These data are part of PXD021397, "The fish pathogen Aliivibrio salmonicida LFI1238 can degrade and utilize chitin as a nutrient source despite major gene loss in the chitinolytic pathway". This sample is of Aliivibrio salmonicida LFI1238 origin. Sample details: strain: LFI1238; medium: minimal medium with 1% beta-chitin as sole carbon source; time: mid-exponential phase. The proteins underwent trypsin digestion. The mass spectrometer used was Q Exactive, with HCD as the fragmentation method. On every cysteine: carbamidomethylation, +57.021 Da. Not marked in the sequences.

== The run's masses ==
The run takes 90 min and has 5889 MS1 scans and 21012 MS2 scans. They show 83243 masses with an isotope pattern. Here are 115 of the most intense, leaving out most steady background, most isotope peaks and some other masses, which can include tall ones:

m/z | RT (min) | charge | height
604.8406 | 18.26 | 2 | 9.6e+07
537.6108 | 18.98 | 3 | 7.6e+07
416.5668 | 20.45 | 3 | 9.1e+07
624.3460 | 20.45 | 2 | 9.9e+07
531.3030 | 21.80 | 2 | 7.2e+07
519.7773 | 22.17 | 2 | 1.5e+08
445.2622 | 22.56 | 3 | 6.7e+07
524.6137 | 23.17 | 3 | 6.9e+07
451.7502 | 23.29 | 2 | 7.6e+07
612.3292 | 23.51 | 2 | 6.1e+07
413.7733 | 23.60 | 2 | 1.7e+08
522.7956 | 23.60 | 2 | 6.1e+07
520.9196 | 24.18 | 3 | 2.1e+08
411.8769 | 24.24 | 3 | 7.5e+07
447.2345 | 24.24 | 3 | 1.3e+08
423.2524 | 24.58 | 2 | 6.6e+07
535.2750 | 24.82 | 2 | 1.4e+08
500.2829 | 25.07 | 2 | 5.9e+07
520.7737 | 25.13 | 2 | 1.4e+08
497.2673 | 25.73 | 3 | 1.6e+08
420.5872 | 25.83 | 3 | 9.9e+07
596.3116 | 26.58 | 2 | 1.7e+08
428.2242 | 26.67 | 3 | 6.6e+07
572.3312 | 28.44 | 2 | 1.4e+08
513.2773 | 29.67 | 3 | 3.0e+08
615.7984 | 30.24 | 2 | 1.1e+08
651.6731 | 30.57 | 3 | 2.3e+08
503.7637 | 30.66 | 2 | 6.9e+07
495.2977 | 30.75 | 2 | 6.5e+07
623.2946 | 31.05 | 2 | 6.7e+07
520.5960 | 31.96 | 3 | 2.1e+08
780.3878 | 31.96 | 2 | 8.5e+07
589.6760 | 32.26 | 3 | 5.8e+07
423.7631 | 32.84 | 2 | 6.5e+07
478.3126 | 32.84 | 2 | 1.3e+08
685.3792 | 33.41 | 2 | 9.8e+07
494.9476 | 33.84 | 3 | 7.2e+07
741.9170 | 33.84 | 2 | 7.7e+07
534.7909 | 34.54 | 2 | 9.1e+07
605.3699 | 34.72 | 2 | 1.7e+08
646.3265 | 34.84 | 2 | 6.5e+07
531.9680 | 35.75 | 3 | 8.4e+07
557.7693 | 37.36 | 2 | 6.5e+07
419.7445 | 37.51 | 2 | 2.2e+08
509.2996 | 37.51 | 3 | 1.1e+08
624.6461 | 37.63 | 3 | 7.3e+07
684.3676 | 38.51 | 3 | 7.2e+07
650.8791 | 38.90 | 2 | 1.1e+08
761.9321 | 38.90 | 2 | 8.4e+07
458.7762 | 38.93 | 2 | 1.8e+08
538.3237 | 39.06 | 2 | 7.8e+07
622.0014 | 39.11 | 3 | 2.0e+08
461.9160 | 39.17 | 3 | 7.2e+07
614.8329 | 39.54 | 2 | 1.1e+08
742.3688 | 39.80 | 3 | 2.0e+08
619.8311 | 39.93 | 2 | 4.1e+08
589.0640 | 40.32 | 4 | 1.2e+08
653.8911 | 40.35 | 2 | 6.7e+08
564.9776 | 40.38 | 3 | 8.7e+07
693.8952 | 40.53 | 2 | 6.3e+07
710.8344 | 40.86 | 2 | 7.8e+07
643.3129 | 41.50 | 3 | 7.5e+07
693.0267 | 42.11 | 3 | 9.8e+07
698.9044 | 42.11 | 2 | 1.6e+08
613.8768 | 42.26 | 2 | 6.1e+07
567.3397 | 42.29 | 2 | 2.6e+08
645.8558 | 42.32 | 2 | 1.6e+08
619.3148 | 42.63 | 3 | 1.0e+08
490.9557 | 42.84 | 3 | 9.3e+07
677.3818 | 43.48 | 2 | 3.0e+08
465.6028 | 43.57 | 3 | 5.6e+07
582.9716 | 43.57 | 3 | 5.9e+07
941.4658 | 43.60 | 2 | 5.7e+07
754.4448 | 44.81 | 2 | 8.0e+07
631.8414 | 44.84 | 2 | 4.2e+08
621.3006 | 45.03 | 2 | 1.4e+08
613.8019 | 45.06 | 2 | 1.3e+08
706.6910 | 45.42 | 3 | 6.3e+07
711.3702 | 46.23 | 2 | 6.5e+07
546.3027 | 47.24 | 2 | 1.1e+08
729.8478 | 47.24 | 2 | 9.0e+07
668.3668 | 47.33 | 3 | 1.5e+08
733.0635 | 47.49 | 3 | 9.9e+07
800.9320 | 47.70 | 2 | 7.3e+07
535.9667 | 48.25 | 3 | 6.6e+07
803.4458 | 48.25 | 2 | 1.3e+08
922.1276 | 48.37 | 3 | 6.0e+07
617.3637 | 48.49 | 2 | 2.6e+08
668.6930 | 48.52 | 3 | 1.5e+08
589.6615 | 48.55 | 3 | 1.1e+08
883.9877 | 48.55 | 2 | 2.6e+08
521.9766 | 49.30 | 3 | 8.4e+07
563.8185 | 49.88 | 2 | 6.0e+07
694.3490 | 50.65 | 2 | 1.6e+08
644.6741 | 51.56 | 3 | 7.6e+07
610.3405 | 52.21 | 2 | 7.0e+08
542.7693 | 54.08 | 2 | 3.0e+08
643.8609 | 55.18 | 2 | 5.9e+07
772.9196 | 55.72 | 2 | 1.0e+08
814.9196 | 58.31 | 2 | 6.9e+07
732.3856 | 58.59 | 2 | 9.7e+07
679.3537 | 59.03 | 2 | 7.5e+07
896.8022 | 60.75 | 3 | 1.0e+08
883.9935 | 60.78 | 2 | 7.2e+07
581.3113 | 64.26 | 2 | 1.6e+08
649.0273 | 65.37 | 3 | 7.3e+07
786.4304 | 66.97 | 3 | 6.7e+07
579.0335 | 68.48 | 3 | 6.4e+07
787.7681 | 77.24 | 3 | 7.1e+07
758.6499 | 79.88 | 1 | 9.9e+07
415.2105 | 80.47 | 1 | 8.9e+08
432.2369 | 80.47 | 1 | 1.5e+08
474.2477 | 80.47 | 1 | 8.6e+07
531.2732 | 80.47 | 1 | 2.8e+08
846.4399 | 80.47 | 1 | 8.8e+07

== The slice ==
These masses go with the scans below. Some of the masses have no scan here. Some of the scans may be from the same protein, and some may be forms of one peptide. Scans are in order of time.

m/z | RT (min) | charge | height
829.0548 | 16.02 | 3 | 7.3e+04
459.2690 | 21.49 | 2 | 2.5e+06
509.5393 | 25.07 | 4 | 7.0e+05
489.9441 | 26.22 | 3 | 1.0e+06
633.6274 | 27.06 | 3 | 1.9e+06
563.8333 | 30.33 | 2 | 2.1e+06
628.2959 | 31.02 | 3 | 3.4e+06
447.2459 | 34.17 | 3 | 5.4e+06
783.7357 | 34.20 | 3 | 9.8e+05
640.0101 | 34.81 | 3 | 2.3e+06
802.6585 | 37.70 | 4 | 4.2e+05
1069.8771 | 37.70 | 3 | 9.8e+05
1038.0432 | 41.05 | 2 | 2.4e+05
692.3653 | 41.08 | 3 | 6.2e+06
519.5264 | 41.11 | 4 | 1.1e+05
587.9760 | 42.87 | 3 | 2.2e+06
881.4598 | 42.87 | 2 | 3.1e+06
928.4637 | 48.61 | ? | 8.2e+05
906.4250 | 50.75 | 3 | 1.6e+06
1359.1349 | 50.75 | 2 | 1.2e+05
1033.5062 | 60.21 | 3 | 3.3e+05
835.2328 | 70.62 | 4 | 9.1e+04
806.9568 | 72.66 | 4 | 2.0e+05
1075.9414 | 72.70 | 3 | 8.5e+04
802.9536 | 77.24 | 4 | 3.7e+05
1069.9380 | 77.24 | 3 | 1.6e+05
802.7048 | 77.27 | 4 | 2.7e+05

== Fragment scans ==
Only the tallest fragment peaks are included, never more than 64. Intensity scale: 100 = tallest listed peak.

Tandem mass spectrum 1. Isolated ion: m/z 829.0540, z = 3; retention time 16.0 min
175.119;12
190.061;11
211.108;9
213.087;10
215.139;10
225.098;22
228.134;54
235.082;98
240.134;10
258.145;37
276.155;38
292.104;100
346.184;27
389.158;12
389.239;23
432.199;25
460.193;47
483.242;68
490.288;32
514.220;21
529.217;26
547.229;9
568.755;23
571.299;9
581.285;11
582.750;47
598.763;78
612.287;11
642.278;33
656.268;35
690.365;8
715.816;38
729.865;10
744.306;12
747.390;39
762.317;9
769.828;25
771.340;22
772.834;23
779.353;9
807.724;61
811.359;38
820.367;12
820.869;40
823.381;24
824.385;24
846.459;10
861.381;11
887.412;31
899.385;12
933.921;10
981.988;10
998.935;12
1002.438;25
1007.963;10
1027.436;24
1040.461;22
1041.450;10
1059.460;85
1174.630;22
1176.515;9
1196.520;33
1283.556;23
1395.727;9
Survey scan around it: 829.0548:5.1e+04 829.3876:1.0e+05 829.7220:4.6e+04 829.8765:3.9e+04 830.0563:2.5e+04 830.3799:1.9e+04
Assignments: 292.104 is b3, 235.082 is b2, 807.724 is parent-CH4SO+++, 228.134 is internal-LN, 460.193 is b5, 582.750 is b11++, 747.390 is y7, 811.359 is b15-H2O++, 276.155 is y2, 258.145 is y2-H2O, 656.268 is b12++, 490.288 is y4, 529.217 is b6-H2O, 432.199 is a5, 769.828 is b14++, 1027.436 is b10, 823.381 is parent-NH3+++, 389.239 is y3, 1174.630 is y11, 1040.461 is b20-NH3++, 514.220 is b10++, 899.385 is b9, 389.158 is b4, 744.306 is b8-H2O, 861.381 is b16-NH3++, 215.139 is internal-TL, 933.921 is b18++, 729.865 is y13++, 846.459 is y8, 762.317 is b8, 547.229 is b6, 690.365 is y6
Plausible peptides:
1. HN(-17.03)GPASSQHQHM(+15.99)LNTVGAETLEK (prob. 75%)

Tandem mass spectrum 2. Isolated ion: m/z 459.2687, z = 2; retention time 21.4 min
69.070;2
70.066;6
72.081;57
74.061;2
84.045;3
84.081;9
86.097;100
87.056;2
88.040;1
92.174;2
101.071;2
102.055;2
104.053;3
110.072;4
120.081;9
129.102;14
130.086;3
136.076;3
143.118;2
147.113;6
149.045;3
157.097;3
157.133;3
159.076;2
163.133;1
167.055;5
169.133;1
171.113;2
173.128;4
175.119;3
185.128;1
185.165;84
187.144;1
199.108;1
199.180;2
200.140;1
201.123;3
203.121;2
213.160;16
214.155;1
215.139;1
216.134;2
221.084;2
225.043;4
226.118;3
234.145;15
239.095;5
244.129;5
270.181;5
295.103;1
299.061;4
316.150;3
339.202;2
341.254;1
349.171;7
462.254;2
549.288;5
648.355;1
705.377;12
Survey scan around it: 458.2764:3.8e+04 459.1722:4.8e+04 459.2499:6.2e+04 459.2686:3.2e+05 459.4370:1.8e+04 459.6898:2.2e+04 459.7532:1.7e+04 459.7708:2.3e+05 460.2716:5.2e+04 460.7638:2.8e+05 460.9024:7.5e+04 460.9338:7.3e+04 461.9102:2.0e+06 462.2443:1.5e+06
Assignments: 86.097 is L/I immonium, 185.165 is a2, 72.081 is V immonium, 213.160 is b2, 234.145 is y2, 129.102 is y1-H2O, 705.377 is y7, 84.081 is K-NH3 immonium, 349.171 is y3, 147.113 is y1, 270.181 is b3, 244.129 is internal-GVS, 549.288 is y5, 173.128 is internal-SI-CO, 316.150 is internal-SID, 201.123 is internal-SI, 157.097 is internal-GV, 226.118 is internal-GVS-H2O, 130.086 is y1-NH3, 216.134 is y2-H2O, 171.113 is internal-IG, 462.254 is y4, 143.118 is internal-IG-CO, 88.040 is D immonium, 648.355 is y6
Plausible peptides:
1. VIGVSIDSK (prob. 99%)

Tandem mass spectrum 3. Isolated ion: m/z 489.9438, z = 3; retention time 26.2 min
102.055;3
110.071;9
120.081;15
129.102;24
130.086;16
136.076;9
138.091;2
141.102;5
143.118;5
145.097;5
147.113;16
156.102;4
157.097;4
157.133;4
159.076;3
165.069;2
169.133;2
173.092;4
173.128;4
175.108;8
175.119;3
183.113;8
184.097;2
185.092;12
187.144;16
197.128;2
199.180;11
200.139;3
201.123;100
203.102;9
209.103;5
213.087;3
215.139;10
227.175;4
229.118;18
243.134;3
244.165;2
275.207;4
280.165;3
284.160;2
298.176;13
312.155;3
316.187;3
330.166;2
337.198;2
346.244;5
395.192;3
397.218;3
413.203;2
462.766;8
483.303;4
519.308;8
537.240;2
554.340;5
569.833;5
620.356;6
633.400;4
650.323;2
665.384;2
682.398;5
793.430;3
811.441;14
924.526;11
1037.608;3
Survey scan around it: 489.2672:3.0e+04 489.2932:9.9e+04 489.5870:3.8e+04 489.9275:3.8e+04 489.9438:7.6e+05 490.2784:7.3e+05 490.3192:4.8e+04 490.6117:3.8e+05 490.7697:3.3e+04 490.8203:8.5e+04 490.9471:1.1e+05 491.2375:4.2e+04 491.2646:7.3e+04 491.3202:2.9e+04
Assignments: 201.123 is a2, 129.102 is y1-H2O, 229.118 is b2, 130.086 is y1-NH3, 187.144 is internal-LT-CO, 147.113 is y1, 811.441 is y7, 298.176 is internal-LTT-H2O, 185.092 is internal-TT-H2O, 199.180 is internal-LI-CO, 924.526 is y8, 215.139 is internal-LT, 110.071 is H immonium, 203.102 is internal-TT, 175.108 is internal-TT-CO, 462.766 is y8++, 519.308 is y9++, 620.356 is y11++, 209.103 is internal-AH, 569.833 is y10++, 346.244 is y3, 554.340 is y5, 682.398 is y6, 275.207 is y2, 483.303 is y4, 227.175 is internal-LI, 102.055 is E immonium, 397.218 is y7-H2O++, 316.187 is internal-LTT, 200.139 is internal-AK, 1037.608 is y9, 793.430 is y7-H2O, 243.134 is internal-IE, 312.155 is b3-H2O, 330.166 is b3, 413.203 is b4-H2O, 197.128 is internal-LT-H2O, 337.198 is internal-HAK
Plausible peptides:
1. DLTTLIEQAHAKK (prob. 99%)

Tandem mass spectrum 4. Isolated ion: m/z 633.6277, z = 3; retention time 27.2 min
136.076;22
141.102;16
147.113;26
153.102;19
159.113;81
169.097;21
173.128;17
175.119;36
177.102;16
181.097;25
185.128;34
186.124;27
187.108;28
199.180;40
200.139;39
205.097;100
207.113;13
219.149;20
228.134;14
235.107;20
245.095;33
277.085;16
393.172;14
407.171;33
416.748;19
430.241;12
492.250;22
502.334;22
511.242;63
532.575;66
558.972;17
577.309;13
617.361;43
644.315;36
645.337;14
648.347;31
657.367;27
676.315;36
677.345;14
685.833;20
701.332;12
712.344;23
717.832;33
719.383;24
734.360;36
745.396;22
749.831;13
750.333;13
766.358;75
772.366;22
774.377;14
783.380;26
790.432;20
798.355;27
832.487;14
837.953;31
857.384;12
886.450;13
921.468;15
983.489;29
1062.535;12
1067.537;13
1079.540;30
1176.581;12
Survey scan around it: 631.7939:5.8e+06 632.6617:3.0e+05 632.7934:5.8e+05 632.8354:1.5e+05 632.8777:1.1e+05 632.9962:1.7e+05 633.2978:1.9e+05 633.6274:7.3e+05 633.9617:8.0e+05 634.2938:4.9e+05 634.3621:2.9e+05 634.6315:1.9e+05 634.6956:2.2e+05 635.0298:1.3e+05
Assignments: 205.097 is b2, 766.358 is y7-NH3, 532.575 is y15+++, 644.315 is y13-CH4SO++, 175.119 is y1, 676.315 is y13++, 717.832 is y14-CH4SO++, 648.347 is y6-CH4SO, 798.355 is y15++, 783.380 is y7, 719.383 is y7-CH4SO, 712.344 is y6, 136.076 is Y immonium, 177.102 is a2, 750.333 is b7-H2O, 1067.537 is y11-CH4SO, 749.831 is y14++, 577.309 is y5-CH4SO, 430.241 is y4-CH4SO
Plausible peptides:
1. FGVPM(+15.99)GYGGPHAAFM(+15.99)ATR (prob. 90%)

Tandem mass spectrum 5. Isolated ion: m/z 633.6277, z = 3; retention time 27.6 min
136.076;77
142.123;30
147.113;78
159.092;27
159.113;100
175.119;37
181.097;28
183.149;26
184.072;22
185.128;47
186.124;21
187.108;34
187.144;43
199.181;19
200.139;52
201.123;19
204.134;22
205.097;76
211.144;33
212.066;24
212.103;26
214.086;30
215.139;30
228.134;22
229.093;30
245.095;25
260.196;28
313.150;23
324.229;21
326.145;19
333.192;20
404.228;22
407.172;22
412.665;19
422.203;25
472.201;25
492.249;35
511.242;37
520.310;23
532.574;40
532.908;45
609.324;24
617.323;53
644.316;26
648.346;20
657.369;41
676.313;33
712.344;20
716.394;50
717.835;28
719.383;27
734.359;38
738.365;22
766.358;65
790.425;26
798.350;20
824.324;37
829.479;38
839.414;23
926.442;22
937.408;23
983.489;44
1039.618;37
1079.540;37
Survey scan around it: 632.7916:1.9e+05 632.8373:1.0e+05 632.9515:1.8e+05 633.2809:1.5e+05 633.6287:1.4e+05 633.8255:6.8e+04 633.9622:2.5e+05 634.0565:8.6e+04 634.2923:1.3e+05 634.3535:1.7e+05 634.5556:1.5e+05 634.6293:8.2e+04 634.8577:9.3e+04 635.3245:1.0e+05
The same precursor as scan 4 and at about the same time. The peaks in common include that scan's b2, y1, y6, y13++, y15++ and y15+++.
Assignments: 136.076 is Y immonium, 205.097 is b2, 766.358 is y7-NH3, 532.908 is y15+++ iso1, 532.574 is y15+++, 175.119 is y1, 676.313 is y13++, 719.383 is y7-CH4SO, 644.316 is y13-CH4SO++, 712.344 is y6, 648.346 is y6-CH4SO, 798.350 is y15++
Plausible peptides:
1. FGVPM(+15.99)GYGGPHAAFM(+15.99)ATR (prob. 90%)

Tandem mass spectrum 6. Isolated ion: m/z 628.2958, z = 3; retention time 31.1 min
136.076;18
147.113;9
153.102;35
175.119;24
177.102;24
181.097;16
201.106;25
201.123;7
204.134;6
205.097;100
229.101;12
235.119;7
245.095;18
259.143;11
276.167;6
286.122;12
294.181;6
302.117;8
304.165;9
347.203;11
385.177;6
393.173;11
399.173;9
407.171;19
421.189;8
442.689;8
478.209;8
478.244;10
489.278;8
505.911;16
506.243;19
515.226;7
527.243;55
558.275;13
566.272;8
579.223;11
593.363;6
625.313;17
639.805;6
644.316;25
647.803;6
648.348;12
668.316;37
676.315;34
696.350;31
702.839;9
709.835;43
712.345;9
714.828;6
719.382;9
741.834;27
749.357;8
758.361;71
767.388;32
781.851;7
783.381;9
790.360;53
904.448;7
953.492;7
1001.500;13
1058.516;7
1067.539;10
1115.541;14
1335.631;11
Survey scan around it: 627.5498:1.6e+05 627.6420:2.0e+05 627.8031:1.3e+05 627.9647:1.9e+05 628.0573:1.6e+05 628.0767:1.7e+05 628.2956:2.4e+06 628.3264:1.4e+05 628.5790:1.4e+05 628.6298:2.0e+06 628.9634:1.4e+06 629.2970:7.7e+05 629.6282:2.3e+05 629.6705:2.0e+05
Against scan 4, this peptide measures about 16.00 Da lighter. Recurring here: that scan's b2 and y1. Shifted by that mass, divided by the ion's charge: that scan's y6 to 696.350, y7 to 767.388, y13++ to 668.316, y14++ to 741.834, y15++ to 790.360.
Assignments: 205.097 is b2, 758.361 is y15-CH4SO++, 527.243 is y15+++, 790.360 is y15++, 709.835 is y14-CH4SO++, 668.316 is y13++, 767.388 is y7, 696.350 is y6, 741.834 is y14++, 175.119 is y1, 177.102 is a2, 136.076 is Y immonium, 245.095 is internal-PM(+15.99), 625.313 is y5, 1115.541 is y11, 558.275 is y11++, 1001.500 is y9, 1335.631 is y13, 347.203 is y3, 259.143 is y2-NH3, 579.223 is internal-PM(+15.99)GYGG, 478.244 is y4, 304.165 is b3, 421.189 is internal-AAFM, 302.117 is internal-PM(+15.99)G, 781.851 is y15-NH3++, 1058.516 is y10, 235.119 is internal-PH, 904.448 is y8, 276.167 is y2, 639.805 is y12++
Plausible peptides:
1. FGVPM(+15.99)GYGGPHAAFMATR (prob. 99%)

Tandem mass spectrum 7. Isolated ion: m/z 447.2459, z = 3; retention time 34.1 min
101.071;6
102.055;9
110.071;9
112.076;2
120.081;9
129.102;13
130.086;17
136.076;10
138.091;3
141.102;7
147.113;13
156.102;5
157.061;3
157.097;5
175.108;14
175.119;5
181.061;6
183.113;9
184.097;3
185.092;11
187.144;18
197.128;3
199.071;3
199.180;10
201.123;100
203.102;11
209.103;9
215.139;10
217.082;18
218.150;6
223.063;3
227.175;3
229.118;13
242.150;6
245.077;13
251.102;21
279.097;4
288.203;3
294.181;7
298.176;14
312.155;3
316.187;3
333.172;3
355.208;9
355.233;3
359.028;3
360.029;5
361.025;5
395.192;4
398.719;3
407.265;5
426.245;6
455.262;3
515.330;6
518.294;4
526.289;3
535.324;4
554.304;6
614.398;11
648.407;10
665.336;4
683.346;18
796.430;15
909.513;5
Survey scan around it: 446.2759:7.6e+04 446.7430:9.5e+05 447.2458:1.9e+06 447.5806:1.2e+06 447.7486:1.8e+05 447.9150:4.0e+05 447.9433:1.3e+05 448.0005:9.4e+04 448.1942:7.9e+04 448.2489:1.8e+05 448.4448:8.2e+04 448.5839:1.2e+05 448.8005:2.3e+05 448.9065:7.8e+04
Relative to scan 3, the neutral mass is about 128.09 Da lighter. Recurring here: that scan's b2 and y1. Moved by the same mass: scan 3's y3 to 218.150 (y2 here), y4 to 355.208 (y3 here), y5 to 426.245 (y4 here), y6 to 554.304 (y5 here), y7 to 683.346 (y6 here).
Assignments: 201.123 is a2, 683.346 is y6, 187.144 is internal-LT-CO, 130.086 is y1-NH3, 796.430 is y7, 298.176 is internal-LTT-H2O, 175.108 is internal-TT-CO, 129.102 is y1-H2O, 147.113 is y1, 229.118 is b2, 185.092 is internal-TT-H2O, 203.102 is internal-TT, 215.139 is internal-LT, 199.180 is internal-LI-CO, 209.103 is internal-AH, 355.208 is y3, 102.055 is E immonium, 110.071 is H immonium, 218.150 is y2, 426.245 is y4, 101.071 is Q immonium, 554.304 is y5, 909.513 is y8, 665.336 is y6-H2O, 227.175 is internal-LI, 398.719 is y7++, 316.187 is internal-LTT, 197.128 is internal-LT-H2O, 312.155 is b3-H2O, 333.172 is y6-H2O++, 455.262 is y8++, 526.289 is b5-H2O
Plausible peptides:
1. DLTTLIEQAHAK (prob. 99%)

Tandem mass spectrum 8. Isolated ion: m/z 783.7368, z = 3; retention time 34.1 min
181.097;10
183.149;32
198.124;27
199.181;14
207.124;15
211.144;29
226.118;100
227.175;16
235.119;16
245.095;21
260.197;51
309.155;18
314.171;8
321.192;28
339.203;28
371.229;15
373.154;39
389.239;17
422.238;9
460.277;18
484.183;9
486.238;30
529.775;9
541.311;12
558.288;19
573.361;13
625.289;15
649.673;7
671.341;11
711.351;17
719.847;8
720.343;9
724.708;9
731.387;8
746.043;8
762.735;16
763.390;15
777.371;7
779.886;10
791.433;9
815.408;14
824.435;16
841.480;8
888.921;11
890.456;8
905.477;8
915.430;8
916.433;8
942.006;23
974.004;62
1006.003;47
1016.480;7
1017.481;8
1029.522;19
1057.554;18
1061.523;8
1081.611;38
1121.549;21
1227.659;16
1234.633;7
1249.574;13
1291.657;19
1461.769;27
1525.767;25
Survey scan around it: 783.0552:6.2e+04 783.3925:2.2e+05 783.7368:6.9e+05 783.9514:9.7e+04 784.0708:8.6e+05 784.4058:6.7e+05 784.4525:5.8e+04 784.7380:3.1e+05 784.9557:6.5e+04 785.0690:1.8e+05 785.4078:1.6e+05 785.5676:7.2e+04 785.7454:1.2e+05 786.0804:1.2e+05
Assignments: 226.118 is internal-PQ, 974.004 is y18-CH4SO++, 260.197 is y2, 1006.003 is y18++, 373.154 is internal-QPM(+15.99), 183.149 is a2, 486.238 is internal-PM(+15.99)QL, 211.144 is b2, 321.192 is b3-H2O, 339.203 is b3, 198.124 is internal-PQ-CO, 1461.769 is y14-CH4SO, 1525.767 is y14, 1121.549 is y10, 245.095 is internal-PM(+15.99), 558.288 is b10++, 1291.657 is y12, 1057.554 is y10-CH4SO, 460.277 is y4, 389.239 is y3, 711.351 is b6, 1227.659 is y12-CH4SO, 824.435 is b7, 235.119 is internal-PH, 207.124 is internal-PH-CO, 371.229 is y3-H2O, 763.390 is y14++, 815.408 is b15++, 573.361 is y5, 888.921 is b16++, 779.886 is b14++, 529.775 is b9++, 791.433 is y7, 841.480 is y8-CH4SO, 731.387 is y14-CH4SO++, 314.171 is internal-LAE, 905.477 is y8, 1061.523 is y19-NH3++, 746.043 is y20+++, 1234.633 is y11
Plausible peptides:
1. LPQPM(+15.99)QLPHGLSENAM(+15.99)LAELK (prob. 99%)

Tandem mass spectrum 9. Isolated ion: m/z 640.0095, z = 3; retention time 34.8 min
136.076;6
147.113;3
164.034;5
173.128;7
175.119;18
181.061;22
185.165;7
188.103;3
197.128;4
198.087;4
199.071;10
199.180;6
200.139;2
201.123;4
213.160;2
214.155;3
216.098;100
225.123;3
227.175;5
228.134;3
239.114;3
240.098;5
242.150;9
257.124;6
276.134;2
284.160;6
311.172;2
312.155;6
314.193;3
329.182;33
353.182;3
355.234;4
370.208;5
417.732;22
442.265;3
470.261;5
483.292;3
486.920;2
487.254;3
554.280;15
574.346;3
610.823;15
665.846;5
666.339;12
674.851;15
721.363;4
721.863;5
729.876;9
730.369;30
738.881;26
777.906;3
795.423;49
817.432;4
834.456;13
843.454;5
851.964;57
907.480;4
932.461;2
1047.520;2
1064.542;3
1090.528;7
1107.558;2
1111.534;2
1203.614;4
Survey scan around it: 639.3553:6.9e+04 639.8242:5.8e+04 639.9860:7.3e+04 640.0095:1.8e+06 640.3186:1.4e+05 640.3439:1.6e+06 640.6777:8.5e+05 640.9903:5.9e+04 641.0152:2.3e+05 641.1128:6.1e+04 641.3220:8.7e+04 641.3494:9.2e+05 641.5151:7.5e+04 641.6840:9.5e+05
Assignments: 216.098 is b2, 851.964 is y14++, 795.423 is y13++, 329.182 is b3, 730.369 is y12-NH3++, 738.881 is y12++, 417.732 is y6++, 175.119 is y1, 554.280 is y9++, 674.851 is y11++, 610.823 is y10++, 834.456 is y6, 666.339 is y11-NH3++, 199.071 is b2-NH3, 242.150 is internal-QL, 729.876 is y12-H2O++, 1090.528 is y9-NH3, 312.155 is b3-NH3, 199.180 is internal-LL-CO, 257.124 is internal-QQ, 665.846 is y11-H2O++, 843.454 is y14-NH3++, 370.208 is internal-LQQ, 227.175 is internal-LL, 907.480 is y15-NH3++, 1203.614 is y10-NH3, 355.234 is internal-QLL, 817.432 is y6-NH3, 198.087 is b2-H2O, 483.292 is internal-QLLQ, 574.346 is y4-NH3, 214.155 is internal-QL-CO, 188.103 is a2, 314.193 is y2-NH3, 442.265 is b4, 932.461 is y7-NH3, 1107.558 is y9, 311.172 is b3-H2O
Plausible peptides:
1. SQLLQQLGTDNEFIRR (prob. 99%)

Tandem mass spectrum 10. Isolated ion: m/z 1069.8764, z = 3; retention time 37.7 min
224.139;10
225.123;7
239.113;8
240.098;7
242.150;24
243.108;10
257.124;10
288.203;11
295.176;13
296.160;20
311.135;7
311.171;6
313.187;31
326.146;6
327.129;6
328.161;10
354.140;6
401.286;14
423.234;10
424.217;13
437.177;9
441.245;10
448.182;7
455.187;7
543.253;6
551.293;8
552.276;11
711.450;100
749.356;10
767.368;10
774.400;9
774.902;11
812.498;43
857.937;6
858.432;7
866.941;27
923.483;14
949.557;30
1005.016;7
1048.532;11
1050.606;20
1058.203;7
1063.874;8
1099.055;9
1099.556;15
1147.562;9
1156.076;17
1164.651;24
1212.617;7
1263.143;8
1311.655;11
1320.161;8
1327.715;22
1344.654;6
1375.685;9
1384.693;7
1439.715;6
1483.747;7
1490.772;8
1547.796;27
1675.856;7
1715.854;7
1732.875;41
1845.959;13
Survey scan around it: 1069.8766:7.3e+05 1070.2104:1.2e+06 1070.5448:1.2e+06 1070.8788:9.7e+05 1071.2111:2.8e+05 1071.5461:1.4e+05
Assignments: 711.450 is y6, 812.498 is y7, 1732.875 is y15, 313.187 is b3, 949.557 is y8, 1547.796 is y13, 866.941 is y15++, 1164.651 is y10, 242.150 is b2, 1327.715 is y11, 296.160 is b3-NH3, 1050.606 is y9, 1156.076 is y20++, 1099.556 is y19++ iso1, 401.286 is y3, 923.483 is y16++, 1845.959 is y16, 424.217 is b4-NH3, 295.176 is b3-H2O, 288.203 is y2, 774.902 is y13++ iso1, 1311.655 is y23-NH3++, 552.276 is b5-NH3, 1048.532 is y18++, 423.234 is b4-H2O, 257.124 is internal-QQ, 767.368 is b7-NH3, 441.245 is b4, 243.108 is internal-QN, 328.161 is internal-AQQ, 224.139 is b2-H2O, 1147.562 is y20-NH3++, 1099.055 is y19++, 774.400 is y13++, 1375.685 is y24-NH3++, 1263.143 is y22++, 1320.161 is y23++, 1063.874 is parent-H2O+++, 239.113 is internal-TH, 551.293 is b5-H2O, 1490.772 is y12, 1715.854 is y15-NH3, 858.432 is y15-NH3++, 1675.856 is y14, 1483.747 is y26++, 1212.617 is y21++, 1005.016 is y17++, 225.123 is b2-NH3, 311.171 is internal-PNV, 1439.715 is y25-NH3++, 857.937 is y15-H2O++, 1344.654 is b12-H2O
Plausible peptides:
1. QIAQQNTLNTSYIGQGYYNTHTPNVILR (prob. 99%)

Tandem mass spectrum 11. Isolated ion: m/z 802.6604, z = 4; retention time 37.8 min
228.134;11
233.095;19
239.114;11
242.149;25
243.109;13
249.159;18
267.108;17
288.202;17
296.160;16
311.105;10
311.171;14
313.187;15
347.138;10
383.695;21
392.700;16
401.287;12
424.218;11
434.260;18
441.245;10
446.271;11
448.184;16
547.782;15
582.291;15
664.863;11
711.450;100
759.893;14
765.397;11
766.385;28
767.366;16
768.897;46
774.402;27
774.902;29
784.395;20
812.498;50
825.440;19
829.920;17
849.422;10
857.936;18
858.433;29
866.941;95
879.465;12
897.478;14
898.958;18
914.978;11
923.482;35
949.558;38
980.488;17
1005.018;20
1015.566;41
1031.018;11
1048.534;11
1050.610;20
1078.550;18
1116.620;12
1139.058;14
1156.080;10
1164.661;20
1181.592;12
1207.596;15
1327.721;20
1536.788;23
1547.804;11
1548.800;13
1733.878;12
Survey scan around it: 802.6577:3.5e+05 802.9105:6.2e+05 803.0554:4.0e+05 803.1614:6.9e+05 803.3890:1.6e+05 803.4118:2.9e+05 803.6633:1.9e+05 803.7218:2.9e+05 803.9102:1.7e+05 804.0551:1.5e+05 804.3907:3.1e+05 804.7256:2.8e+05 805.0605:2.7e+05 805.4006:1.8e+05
The same neutral mass as scan 10, at another charge and at about the same time. The peaks in common include scan 10's y11, y13, y13++, y15++, y16++, y17++, y18++ and y20++.
Assignments: 711.450 is y6, 866.941 is y15++, 812.498 is y7, 949.558 is y8, 923.482 is y16++, 774.902 is y13++ iso1, 858.433 is y15-NH3++, 766.385 is b7-H2O, 774.402 is y13++, 242.149 is b2, 784.395 is b7, 1050.610 is y9, 1327.721 is y11, 1005.018 is y17++, 857.936 is y15-H2O++, 829.920 is y14-NH3++, 288.202 is y2, 296.160 is b3-NH3, 767.366 is b7-NH3, 313.187 is b3, 311.171 is internal-PNV, 897.478 is b8, 243.109 is internal-QN, 1548.800 is y13 iso1, 401.287 is y3, 1181.592 is b11-H2O, 879.465 is b8-H2O, 765.397 is y13-H2O++, 1048.534 is y18++, 424.218 is b4-NH3, 228.134 is internal-LN, 914.978 is y16-NH3++, 1547.804 is y13, 239.114 is internal-TH, 1156.080 is y20++, 441.245 is b4
Plausible peptides:
1. QIAQQNTLNTSYIGQGYYNTHTPNVILR (prob. 99%)

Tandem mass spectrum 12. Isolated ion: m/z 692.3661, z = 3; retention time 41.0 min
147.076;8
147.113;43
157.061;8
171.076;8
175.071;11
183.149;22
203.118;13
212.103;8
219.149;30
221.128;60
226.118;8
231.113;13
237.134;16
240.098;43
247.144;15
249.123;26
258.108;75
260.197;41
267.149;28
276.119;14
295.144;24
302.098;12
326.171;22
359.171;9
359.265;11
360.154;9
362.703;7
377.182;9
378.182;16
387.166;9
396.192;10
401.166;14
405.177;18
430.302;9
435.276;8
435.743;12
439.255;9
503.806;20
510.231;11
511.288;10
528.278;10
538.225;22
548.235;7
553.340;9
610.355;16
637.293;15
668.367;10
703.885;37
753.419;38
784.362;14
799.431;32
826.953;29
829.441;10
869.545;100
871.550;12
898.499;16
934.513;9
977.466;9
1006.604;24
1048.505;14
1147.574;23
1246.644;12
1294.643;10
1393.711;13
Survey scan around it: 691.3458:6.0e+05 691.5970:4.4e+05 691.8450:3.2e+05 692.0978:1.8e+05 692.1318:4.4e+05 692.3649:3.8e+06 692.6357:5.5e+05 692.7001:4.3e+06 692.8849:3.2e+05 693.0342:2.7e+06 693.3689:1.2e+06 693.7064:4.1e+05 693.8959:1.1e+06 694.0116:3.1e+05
Assignments: 869.545 is y8, 258.108 is b3-H2O, 221.128 is internal-TF-CO, 147.113 is y1, 260.197 is y2, 753.419 is y14++, 703.885 is y13++, 219.149 is internal-FV-CO, 826.953 is y15++, 267.149 is internal-FF-CO, 249.123 is internal-TF, 295.144 is internal-FF, 1006.604 is y9, 503.806 is y9++, 405.177 is b4-H2O, 378.182 is internal-TFF-H2O, 610.355 is internal-PQTLAV, 237.134 is internal-VH, 247.144 is internal-FV, 401.166 is internal-VADD, 276.119 is b3, 231.113 is internal-TF-H2O, 302.098 is internal-ADD, 359.265 is y3, 175.071 is b2, 396.192 is internal-TFF, 511.288 is internal-PQTLA, 668.367 is y12++, 553.340 is y10++, 430.302 is y4, 147.076 is a2, 157.061 is b2-H2O, 435.276 is y8++, 226.118 is internal-PQ
Plausible peptides:
1. SSTFFVADDVHPQTLAVIK (prob. 99%)

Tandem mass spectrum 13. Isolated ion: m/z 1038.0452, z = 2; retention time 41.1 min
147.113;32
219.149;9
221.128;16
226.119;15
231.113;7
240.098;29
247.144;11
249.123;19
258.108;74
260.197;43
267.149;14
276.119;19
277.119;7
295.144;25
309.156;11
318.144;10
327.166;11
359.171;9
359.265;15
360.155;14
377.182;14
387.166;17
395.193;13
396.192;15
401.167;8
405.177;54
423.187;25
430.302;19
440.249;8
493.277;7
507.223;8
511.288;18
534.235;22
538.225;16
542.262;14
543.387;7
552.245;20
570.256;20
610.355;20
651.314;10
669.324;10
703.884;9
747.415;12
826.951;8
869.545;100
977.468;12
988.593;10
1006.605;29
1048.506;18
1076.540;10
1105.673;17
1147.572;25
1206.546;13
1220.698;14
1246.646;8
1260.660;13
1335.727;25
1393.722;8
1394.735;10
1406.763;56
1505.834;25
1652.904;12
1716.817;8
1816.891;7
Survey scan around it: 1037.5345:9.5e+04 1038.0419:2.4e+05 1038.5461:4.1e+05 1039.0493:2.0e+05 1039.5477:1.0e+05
The same neutral mass as scan 12, in a different charge state and at about the same time. Shared peaks include scan 12's y1, y2, y3, y4, y8, y9, y13++ and y15++.
Assignments: 869.545 is y8, 258.108 is b3-H2O, 1406.763 is y13, 405.177 is b4-H2O, 260.197 is y2, 147.113 is y1, 1006.605 is y9, 1335.727 is y12, 423.187 is b4, 295.144 is internal-FF, 1505.834 is y14, 552.245 is b5-H2O, 570.256 is b5, 610.355 is internal-PQTLAV, 430.302 is y4, 276.119 is b3, 249.123 is internal-TF, 511.288 is internal-PQTLA, 1105.673 is y10, 221.128 is internal-TF-CO, 226.119 is internal-PQ, 359.265 is y3, 396.192 is internal-TFF, 542.262 is a5, 267.149 is internal-FF-CO, 1220.698 is y11, 1206.546 is b11, 395.193 is a4, 1652.904 is y15, 327.166 is internal-PQT, 247.144 is internal-FV, 309.156 is internal-PQT-H2O, 651.314 is b6-H2O, 988.593 is y9-H2O, 669.324 is b6, 703.884 is y13++, 219.149 is internal-FV-CO, 1716.817 is b16, 440.249 is internal-PQTL, 826.951 is y15++, 401.167 is internal-VADD, 543.387 is y5, 231.113 is internal-TF-H2O
Plausible peptides:
1. SSTFFVADDVHPQTLAVIK (prob. 99%)

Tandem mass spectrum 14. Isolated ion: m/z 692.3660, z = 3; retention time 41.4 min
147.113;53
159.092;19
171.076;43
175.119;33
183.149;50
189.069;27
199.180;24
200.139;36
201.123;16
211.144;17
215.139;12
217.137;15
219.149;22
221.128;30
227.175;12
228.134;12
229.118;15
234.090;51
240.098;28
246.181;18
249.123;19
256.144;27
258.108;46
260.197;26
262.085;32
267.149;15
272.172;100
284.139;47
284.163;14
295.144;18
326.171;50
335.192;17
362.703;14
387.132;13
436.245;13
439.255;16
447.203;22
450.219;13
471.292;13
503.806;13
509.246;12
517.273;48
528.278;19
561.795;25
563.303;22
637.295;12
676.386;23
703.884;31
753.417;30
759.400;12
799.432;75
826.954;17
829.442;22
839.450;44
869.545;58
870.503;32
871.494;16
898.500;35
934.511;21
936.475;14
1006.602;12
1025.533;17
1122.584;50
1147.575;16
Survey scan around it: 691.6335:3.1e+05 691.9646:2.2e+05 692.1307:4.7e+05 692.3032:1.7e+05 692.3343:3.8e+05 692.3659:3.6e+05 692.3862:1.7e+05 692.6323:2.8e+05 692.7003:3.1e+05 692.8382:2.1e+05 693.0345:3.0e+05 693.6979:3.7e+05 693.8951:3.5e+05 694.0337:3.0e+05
Same precursor as scan 12 and at about the same time. The peaks in common include scan 12's y1, y2, y8, y9, y9++, y13++, y14++ and y15++.
Assignments: 869.545 is y8, 147.113 is y1, 258.108 is b3-H2O, 703.884 is y13++, 753.417 is y14++, 260.197 is y2, 826.954 is y15++, 503.806 is y9++, 1006.602 is y9
Plausible peptides:
1. SSTFFVADDVHPQTLAVIK (prob. 90%)

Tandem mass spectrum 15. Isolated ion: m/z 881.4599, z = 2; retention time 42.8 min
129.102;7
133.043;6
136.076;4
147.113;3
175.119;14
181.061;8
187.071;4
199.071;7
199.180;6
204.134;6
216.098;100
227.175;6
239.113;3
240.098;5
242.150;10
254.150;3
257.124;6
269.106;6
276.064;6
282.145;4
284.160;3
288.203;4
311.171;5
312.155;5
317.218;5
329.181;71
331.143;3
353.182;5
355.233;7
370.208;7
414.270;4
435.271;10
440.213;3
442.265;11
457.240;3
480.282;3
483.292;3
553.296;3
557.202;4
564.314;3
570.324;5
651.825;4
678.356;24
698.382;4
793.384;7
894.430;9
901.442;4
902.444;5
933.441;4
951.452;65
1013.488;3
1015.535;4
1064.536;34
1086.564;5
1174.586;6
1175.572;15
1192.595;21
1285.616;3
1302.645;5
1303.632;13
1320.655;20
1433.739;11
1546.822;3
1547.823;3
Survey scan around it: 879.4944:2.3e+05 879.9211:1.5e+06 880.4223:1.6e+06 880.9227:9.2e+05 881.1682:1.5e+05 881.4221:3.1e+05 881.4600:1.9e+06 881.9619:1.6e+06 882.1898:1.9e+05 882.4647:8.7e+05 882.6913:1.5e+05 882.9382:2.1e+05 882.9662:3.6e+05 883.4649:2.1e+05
Compared with scan 9, this peptide measures about 156.10 Da lighter. Recurring here: that scan's b2, b3, b4 and y1. Moved by the same mass: scan 9's y6 to 678.356 (y5 here), y9 to 951.452 (y8 here).
Assignments: 216.098 is b2, 329.181 is b3, 951.452 is y8, 1064.536 is y9, 678.356 is y5, 1192.595 is y10, 1320.655 is y11, 1175.572 is y10-NH3, 175.119 is y1, 1303.632 is y11-NH3, 442.265 is b4, 1433.739 is y12, 242.150 is internal-QL, 435.271 is y3, 894.430 is y7, 793.384 is y6, 370.208 is internal-LQQ, 355.233 is internal-QLL, 199.071 is b2-NH3, 199.180 is internal-LL-CO, 1174.586 is y10-H2O, 227.175 is internal-LL, 257.124 is internal-QQ, 311.171 is b3-H2O, 312.155 is b3-NH3, 1302.645 is y11-H2O, 570.324 is b5, 288.203 is y2, 414.270 is a4, 651.825 is y11-H2O++, 933.441 is y8-H2O, 698.382 is b6, 483.292 is internal-QLLQ, 553.296 is b5-NH3, 1547.823 is y13 iso1, 564.314 is y4, 1546.822 is y13
Plausible peptides:
1. SQLLQQLGTDNEFIR (prob. 99%)

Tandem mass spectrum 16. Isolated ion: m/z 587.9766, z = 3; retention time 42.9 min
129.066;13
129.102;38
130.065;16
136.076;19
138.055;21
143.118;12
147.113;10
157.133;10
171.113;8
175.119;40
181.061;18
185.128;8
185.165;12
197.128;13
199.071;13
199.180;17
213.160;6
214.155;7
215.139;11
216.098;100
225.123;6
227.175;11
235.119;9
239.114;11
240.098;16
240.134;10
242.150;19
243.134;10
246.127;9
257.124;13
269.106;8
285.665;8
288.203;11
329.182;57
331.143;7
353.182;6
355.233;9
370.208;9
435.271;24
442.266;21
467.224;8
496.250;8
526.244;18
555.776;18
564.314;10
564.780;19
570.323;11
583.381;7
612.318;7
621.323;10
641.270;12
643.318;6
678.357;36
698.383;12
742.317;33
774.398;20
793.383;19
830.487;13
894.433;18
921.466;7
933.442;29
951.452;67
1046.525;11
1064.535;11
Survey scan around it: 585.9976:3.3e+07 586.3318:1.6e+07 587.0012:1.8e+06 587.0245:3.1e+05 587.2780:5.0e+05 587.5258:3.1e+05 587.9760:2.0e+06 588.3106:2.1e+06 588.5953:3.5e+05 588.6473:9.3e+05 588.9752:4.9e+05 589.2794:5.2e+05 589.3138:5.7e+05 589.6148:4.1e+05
Same neutral mass as scan 15, in a different charge state and at about the same time. The peaks in common include scan 15's y2, y3, y4, y5, y6, y7, y8 and y9.
Assignments: 216.098 is b2, 951.452 is y8, 329.182 is b3, 175.119 is y1, 678.357 is y5, 933.442 is y8-H2O, 435.271 is y3, 442.266 is b4, 242.150 is internal-QL, 793.383 is y6, 894.433 is y7, 199.180 is internal-LL-CO, 257.124 is internal-QQ, 199.071 is b2-NH3, 143.118 is internal-LG-CO, 698.383 is b6, 227.175 is internal-LL, 288.203 is y2, 1064.535 is y9, 1046.525 is y9-H2O, 570.323 is b5, 564.314 is y4, 370.208 is internal-LQQ, 355.233 is internal-QLL, 467.224 is y8-H2O++, 171.113 is internal-LG, 214.155 is internal-QL-CO
Plausible peptides:
1. SQLLQQLGTDNEFIR (prob. 99%)

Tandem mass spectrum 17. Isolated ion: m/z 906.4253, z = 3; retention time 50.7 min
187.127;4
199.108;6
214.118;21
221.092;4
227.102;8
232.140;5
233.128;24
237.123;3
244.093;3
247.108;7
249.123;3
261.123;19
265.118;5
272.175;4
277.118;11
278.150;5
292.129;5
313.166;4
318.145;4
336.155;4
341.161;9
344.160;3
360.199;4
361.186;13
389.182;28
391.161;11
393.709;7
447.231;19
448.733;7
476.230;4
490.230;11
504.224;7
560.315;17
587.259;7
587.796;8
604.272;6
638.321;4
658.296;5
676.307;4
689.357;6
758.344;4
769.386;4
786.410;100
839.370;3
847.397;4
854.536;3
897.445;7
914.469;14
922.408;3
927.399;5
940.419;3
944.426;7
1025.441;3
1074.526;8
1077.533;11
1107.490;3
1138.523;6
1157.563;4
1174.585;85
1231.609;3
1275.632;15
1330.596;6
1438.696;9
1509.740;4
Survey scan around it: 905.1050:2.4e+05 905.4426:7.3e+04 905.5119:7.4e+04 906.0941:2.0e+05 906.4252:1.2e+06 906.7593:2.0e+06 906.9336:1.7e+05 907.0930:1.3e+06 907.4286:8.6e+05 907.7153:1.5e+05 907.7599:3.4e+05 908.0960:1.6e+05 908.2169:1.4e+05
Assignments: 786.410 is y7, 1174.585 is y10, 389.182 is internal-PYQ, 233.128 is internal-PY-CO, 214.118 is b2, 447.231 is y4, 261.123 is internal-PY, 560.315 is y5, 1275.632 is y11, 914.469 is y8, 361.186 is b3, 391.161 is internal-FEN, 277.118 is internal-FE, 490.230 is b4, 1077.533 is y9, 341.161 is internal-PGW, 1438.696 is y12, 587.796 is y10++, 227.102 is internal-PE, 448.733 is y8-H2O++, 944.426 is b8, 504.224 is internal-PGWY, 393.709 is y7++, 247.108 is internal-YT-H2O, 897.445 is y8-NH3, 689.357 is y6, 199.108 is internal-TP, 604.272 is b5, 292.129 is internal-YQ, 927.399 is b8-NH3, 265.118 is internal-YT, 232.140 is y2, 318.145 is internal-YTA-H2O, 336.155 is internal-YTA, 676.307 is internal-PGWYTA, 758.344 is b7, 638.321 is y11++, 1157.563 is y10-NH3, 360.199 is y3, 1509.740 is y13, 769.386 is y7-NH3, 249.123 is internal-FE-CO, 1107.490 is b9, 344.160 is b3-NH3, 237.123 is internal-YT-CO, 244.093 is internal-EN
Plausible peptides:
1. NVFENPGWYTAYTPYQPEISQGR (prob. 99%)

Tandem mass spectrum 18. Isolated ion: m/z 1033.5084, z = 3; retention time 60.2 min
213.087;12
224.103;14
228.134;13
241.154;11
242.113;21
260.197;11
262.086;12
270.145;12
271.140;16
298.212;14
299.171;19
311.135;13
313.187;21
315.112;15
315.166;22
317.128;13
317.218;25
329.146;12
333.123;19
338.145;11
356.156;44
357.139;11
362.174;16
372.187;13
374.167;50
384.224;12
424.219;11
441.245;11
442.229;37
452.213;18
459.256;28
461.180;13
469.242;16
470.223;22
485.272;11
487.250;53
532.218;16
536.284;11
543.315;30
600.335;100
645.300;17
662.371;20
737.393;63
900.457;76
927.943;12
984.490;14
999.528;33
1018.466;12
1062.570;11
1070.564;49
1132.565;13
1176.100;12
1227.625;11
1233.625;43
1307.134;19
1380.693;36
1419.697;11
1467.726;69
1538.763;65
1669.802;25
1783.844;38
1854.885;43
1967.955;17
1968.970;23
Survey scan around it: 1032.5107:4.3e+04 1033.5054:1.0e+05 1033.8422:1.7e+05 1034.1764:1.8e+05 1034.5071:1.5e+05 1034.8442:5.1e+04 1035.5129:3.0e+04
Assignments: 600.335 is y6, 900.457 is y8, 1467.726 is y13, 1538.763 is y14, 737.393 is y7, 487.250 is b5, 374.167 is b4, 1070.564 is y10, 356.156 is b4-H2O, 1854.885 is y17, 1233.625 is y11, 1783.844 is y16, 1380.693 is y12, 999.528 is y9, 543.315 is y5, 459.256 is a5, 317.218 is y3, 1669.802 is y15, 1968.970 is y18 iso1, 315.166 is internal-SNI, 470.223 is b5-NH3, 242.113 is b3-H2O, 313.187 is internal-QAL, 333.123 is internal-CTA, 299.171 is internal-LAN, 1967.955 is y18, 271.140 is internal-AQA, 469.242 is b5-H2O, 315.112 is internal-CTA-H2O, 298.212 is internal-ALL, 984.490 is y18++, 317.128 is internal-ANM, 372.187 is internal-TAQA, 461.180 is internal-CTAQ, 228.134 is internal-NI, 384.224 is internal-AQAL, 927.943 is y17++, 1176.100 is y22++, 1018.466 is b10, 262.086 is internal-CT, 357.139 is b4-NH3, 260.197 is y2
Plausible peptides:
1. ATSNICTAQALLANMASFYAVYHGPEGLK (prob. 99%)

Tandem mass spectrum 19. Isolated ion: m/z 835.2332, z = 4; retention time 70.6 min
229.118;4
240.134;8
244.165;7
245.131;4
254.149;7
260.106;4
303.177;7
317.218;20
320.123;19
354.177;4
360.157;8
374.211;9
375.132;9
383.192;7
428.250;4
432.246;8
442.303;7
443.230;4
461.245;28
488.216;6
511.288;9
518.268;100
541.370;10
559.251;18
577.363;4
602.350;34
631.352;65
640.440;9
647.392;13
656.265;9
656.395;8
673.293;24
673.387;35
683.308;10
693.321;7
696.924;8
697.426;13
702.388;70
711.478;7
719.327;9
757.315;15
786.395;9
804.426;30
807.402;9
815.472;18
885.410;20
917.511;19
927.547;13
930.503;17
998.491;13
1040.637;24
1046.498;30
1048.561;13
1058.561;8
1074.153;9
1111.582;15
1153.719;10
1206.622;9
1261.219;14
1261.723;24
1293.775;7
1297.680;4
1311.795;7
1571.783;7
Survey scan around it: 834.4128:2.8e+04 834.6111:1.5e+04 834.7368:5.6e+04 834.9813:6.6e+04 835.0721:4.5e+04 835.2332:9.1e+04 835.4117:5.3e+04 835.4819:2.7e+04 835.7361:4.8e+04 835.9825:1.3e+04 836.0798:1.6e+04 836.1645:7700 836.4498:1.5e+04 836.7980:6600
Assignments: 518.268 is y5, 702.388 is y7, 631.352 is y6, 461.245 is y4, 1261.723 is b25++ iso1, 1040.637 is b10, 815.472 is y8, 930.503 is y9, 1261.219 is b25++, 927.547 is b9, 647.392 is b13-H2O++, 697.426 is b14-NH3++, 1153.719 is b11, 541.370 is b5, 374.211 is y3, 375.132 is internal-GEMG, 640.440 is b6, 1074.153 is b21++, 786.395 is y16++, 1058.561 is y11, 696.924 is b14-H2O++, 656.395 is b13++, 1293.775 is b13-H2O, 442.303 is b4, 254.149 is internal-PVG, 711.478 is b7, 303.177 is y2, 383.192 is internal-PVGE, 1311.795 is b13, 1571.783 is y16, 260.106 is internal-MGA, 577.363 is b11++, 229.118 is internal-DL, 443.230 is y4-H2O
Plausible peptides:
1. KTLVVVATDLLASVLLKPVGEMGADIAIGSAQR picked at isotope +2 (prob. 99%)

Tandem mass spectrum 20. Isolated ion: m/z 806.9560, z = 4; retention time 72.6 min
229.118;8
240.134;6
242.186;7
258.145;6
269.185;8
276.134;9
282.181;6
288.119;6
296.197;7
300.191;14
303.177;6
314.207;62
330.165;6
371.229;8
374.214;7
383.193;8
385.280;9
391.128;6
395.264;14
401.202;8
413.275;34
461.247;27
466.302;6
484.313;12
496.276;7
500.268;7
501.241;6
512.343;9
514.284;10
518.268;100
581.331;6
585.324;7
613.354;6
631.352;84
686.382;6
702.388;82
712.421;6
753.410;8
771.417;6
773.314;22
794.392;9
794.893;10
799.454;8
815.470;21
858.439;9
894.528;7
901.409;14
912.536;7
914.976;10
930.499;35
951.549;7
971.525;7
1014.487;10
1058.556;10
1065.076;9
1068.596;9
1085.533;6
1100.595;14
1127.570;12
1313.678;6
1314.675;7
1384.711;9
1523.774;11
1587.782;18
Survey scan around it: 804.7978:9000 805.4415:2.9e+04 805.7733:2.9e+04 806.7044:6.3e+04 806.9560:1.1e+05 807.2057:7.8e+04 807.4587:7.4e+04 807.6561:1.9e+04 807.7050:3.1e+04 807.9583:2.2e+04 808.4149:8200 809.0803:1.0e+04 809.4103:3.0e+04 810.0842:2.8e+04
Assignments: 518.268 is y5, 631.352 is y6, 702.388 is y7, 314.207 is b3, 930.499 is y9, 413.275 is b4, 461.247 is y4, 815.470 is y8, 1587.782 is y16, 300.191 is internal-SVL, 395.264 is b4-H2O, 1523.774 is y16-CH4SO, 914.976 is y18++, 794.893 is y16++ iso1, 1058.556 is y11, 512.343 is b5, 858.439 is y17++, 794.392 is y16++, 385.280 is a4, 229.118 is internal-DL, 383.193 is internal-PVGE, 799.454 is b8, 371.229 is internal-VVAT, 401.202 is internal-ATDL, 374.214 is y3, 242.186 is internal-LK, 296.197 is b3-H2O, 912.536 is b9, 894.528 is b9-H2O, 971.525 is y19++, 240.134 is internal-ASV-H2O, 391.128 is internal-GEM(+15.99)G, 288.119 is internal-ATD, 330.165 is internal-TDL, 258.145 is internal-ASV, 303.177 is y2, 282.181 is internal-SVL-H2O, 501.241 is y5-NH3
Plausible peptides:
1. TLVVVATDLLASVLLKPVGEM(+15.99)GADIAIGSAQR picked at isotope +1 (prob. 99%)

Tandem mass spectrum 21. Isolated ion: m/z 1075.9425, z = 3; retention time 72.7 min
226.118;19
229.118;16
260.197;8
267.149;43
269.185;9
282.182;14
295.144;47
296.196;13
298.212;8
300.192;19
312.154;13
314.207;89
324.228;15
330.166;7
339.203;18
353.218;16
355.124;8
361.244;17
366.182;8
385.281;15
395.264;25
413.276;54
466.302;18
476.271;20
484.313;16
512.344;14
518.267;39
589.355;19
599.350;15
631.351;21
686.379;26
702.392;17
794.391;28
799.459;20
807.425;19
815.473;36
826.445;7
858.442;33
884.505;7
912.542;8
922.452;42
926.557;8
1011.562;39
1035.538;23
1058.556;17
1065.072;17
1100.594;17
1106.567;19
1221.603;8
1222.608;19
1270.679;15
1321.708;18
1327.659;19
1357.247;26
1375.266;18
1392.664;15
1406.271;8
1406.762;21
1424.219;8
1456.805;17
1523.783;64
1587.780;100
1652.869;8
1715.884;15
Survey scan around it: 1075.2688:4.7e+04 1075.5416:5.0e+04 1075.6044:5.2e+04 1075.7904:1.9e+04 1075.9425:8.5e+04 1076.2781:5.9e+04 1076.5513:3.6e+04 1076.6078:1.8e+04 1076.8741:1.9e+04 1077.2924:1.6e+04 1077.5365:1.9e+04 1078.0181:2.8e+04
Assignments: 1587.780 is y16, 314.207 is b3, 1523.783 is y16-CH4SO, 413.276 is b4, 518.267 is y5, 815.473 is y8, 858.442 is y17++, 794.391 is y16++, 395.264 is b4-H2O, 631.351 is y6, 1406.762 is y28++ iso1, 799.459 is b8, 1327.659 is y14-CH4SO, 300.192 is internal-SVL, 1058.556 is y11, 702.392 is y7, 1715.884 is y17, 385.281 is a4, 1270.679 is y25++, 282.182 is internal-SVL-H2O, 512.344 is b5, 296.196 is b3-H2O, 312.154 is internal-TDL-H2O, 1406.271 is y28++, 912.542 is b9, 298.212 is internal-VVV, 826.445 is y17-CH4SO++, 330.166 is internal-TDL
Plausible peptides:
1. TLVVVATDLLASVLLKPVGEM(+15.99)GADIAIGSAQR picked at isotope +2 (prob. 90%)

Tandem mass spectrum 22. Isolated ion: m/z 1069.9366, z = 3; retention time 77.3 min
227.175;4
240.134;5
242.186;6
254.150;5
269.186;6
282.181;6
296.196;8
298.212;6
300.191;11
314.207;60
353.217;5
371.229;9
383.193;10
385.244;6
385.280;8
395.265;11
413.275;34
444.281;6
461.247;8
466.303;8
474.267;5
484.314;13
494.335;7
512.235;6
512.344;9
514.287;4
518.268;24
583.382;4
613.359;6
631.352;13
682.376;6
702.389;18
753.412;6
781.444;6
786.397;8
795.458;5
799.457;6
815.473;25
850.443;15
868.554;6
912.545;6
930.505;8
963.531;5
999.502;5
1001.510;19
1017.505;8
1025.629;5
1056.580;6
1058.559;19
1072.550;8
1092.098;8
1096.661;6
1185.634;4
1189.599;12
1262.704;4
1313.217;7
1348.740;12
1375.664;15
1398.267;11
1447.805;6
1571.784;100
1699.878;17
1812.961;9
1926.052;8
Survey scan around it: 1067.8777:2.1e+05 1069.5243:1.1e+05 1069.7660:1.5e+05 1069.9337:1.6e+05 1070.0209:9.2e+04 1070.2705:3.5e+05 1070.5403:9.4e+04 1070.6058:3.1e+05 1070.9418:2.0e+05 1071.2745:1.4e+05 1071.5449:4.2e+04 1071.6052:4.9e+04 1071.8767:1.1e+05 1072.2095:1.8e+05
Assignments: 1571.784 is y16, 314.207 is b3, 413.275 is b4, 815.473 is y8, 518.268 is y5, 1058.559 is y11, 702.389 is y7, 1699.878 is y17, 850.443 is y17++, 1375.664 is y14, 631.352 is y6, 1189.599 is y12, 1348.740 is y27++, 395.265 is b4-H2O, 1398.267 is y28++, 300.191 is internal-SVL, 383.193 is internal-PVGE, 371.229 is internal-VVAT, 1812.961 is y18, 512.344 is b5, 1092.098 is y22++, 461.247 is y4, 1926.052 is y19, 296.196 is b3-H2O, 786.397 is y16++, 385.280 is a4, 930.505 is y9, 494.335 is b5-H2O, 1313.217 is y26++, 1447.805 is y29++, 1096.661 is b11, 781.444 is b8-H2O, 912.545 is b9, 799.457 is b8, 1056.580 is y21++, 385.244 is internal-LLAS, 242.186 is internal-LK, 282.181 is internal-SVL-H2O, 298.212 is internal-VVV, 1025.629 is b10, 963.531 is y19++, 254.150 is internal-PVG, 1262.704 is y25++, 227.175 is internal-LL, 583.382 is b6
Plausible peptides:
1. TLVVVATDLLASVLLKPVGEMGADIAIGSAQR (prob. 99%)

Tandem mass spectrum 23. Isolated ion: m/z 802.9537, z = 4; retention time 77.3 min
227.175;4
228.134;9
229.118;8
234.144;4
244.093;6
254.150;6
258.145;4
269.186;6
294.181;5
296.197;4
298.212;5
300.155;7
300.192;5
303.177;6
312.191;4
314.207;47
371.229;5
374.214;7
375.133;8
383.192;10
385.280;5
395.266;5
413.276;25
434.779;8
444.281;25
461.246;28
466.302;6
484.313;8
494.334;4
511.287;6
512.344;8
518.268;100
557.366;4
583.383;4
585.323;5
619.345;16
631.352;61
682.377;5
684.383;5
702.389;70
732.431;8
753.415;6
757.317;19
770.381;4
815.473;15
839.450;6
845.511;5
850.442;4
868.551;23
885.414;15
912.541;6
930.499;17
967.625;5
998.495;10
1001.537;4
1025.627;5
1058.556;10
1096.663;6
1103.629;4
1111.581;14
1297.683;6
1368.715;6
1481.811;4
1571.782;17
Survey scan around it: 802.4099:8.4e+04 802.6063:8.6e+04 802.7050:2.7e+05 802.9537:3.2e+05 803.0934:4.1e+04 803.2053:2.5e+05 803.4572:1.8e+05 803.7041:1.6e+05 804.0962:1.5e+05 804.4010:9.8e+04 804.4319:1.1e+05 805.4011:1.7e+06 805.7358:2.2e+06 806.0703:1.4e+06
Assignments: 518.268 is y5, 702.389 is y7, 631.352 is y6, 314.207 is b3, 461.246 is y4, 413.276 is b4, 930.499 is y9, 1571.782 is y16, 815.473 is y8, 383.192 is internal-PVGE, 1058.556 is y11, 375.133 is internal-GEMG, 229.118 is internal-DL, 512.344 is b5, 300.155 is internal-ADI, 374.214 is y3, 254.150 is internal-PVG, 1096.663 is b11, 912.541 is b9, 244.093 is internal-GAD, 303.177 is y2, 385.280 is a4, 1025.627 is b10, 300.192 is internal-SVL, 371.229 is internal-VVAT, 395.266 is b4-H2O, 684.383 is y7-H2O, 298.212 is internal-VVV, 1001.537 is y10, 494.334 is b5-H2O, 296.197 is b3-H2O, 850.442 is y17++, 227.175 is internal-LL, 258.145 is internal-ASV, 583.383 is b6
Plausible peptides:
1. TLVVVATDLLASVLLKPVGEMGADIAIGSAQR picked at isotope +1 (prob. 99%)

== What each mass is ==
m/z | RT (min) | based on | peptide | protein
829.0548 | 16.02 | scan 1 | HN(-17.03)GPASSQHQHM(+15.99)LNTVGAETLEK (uncertain) | gcvP, if the peptide is right
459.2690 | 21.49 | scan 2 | VIGVSIDSK | gcvP
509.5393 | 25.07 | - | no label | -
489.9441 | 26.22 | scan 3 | DLTTLIEQAHAKK | gcvP
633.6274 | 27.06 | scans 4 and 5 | FGVPM(+15.99)GYGGPHAAFM(+15.99)ATR | gcvP
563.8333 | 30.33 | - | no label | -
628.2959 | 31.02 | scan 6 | FGVPM(+15.99)GYGGPHAAFMATR | gcvP
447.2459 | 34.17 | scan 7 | DLTTLIEQAHAK | gcvP
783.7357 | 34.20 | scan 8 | LPQPM(+15.99)QLPHGLSENAM(+15.99)LAELK | gcvP
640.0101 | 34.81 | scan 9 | SQLLQQLGTDNEFIRR | gcvP
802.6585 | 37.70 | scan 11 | QIAQQNTLNTSYIGQGYYNTHTPNVILR | gcvP
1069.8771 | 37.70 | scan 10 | QIAQQNTLNTSYIGQGYYNTHTPNVILR | gcvP
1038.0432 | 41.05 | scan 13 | SSTFFVADDVHPQTLAVIK | gcvP
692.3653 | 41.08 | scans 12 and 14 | SSTFFVADDVHPQTLAVIK | gcvP
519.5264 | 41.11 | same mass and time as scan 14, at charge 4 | SSTFFVADDVHPQTLAVIK | gcvP
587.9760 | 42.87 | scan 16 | SQLLQQLGTDNEFIR | gcvP
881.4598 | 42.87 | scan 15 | SQLLQQLGTDNEFIR | gcvP
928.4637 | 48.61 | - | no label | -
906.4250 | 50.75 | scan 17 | NVFENPGWYTAYTPYQPEISQGR | gcvP
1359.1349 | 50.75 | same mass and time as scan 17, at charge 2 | NVFENPGWYTAYTPYQPEISQGR | gcvP
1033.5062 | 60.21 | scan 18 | ATSNICTAQALLANMASFYAVYHGPEGLK | gcvP
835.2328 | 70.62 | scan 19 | KTLVVVATDLLASVLLKPVGEMGADIAIGSAQR picked at isotope +2 | gcvP
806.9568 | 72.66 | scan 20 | TLVVVATDLLASVLLKPVGEM(+15.99)GADIAIGSAQR picked at isotope +1 | gcvP
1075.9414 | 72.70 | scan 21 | TLVVVATDLLASVLLKPVGEM(+15.99)GADIAIGSAQR picked at isotope +2 | gcvP
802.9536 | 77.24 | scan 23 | TLVVVATDLLASVLLKPVGEMGADIAIGSAQR picked at isotope +1 | gcvP
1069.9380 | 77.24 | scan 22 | TLVVVATDLLASVLLKPVGEMGADIAIGSAQR | gcvP
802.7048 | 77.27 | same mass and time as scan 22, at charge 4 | TLVVVATDLLASVLLKPVGEMGADIAIGSAQR | gcvP

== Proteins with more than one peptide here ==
- Scans 2, 3, 4, 5, 6, 7, 8, 9, 10, 11, 12, 13, 14, 15, 16, 17, 18, 19, 20, 21, 22 and 23: 13 peptides of Glycine dehydrogenase (decarboxylating) (gcvP, B6ES35). These scans cover residues 2-17, 52-123, 169-187, 226-288, 299-307 and 328-356 of its 955 residues. Scan 1 may belong here too.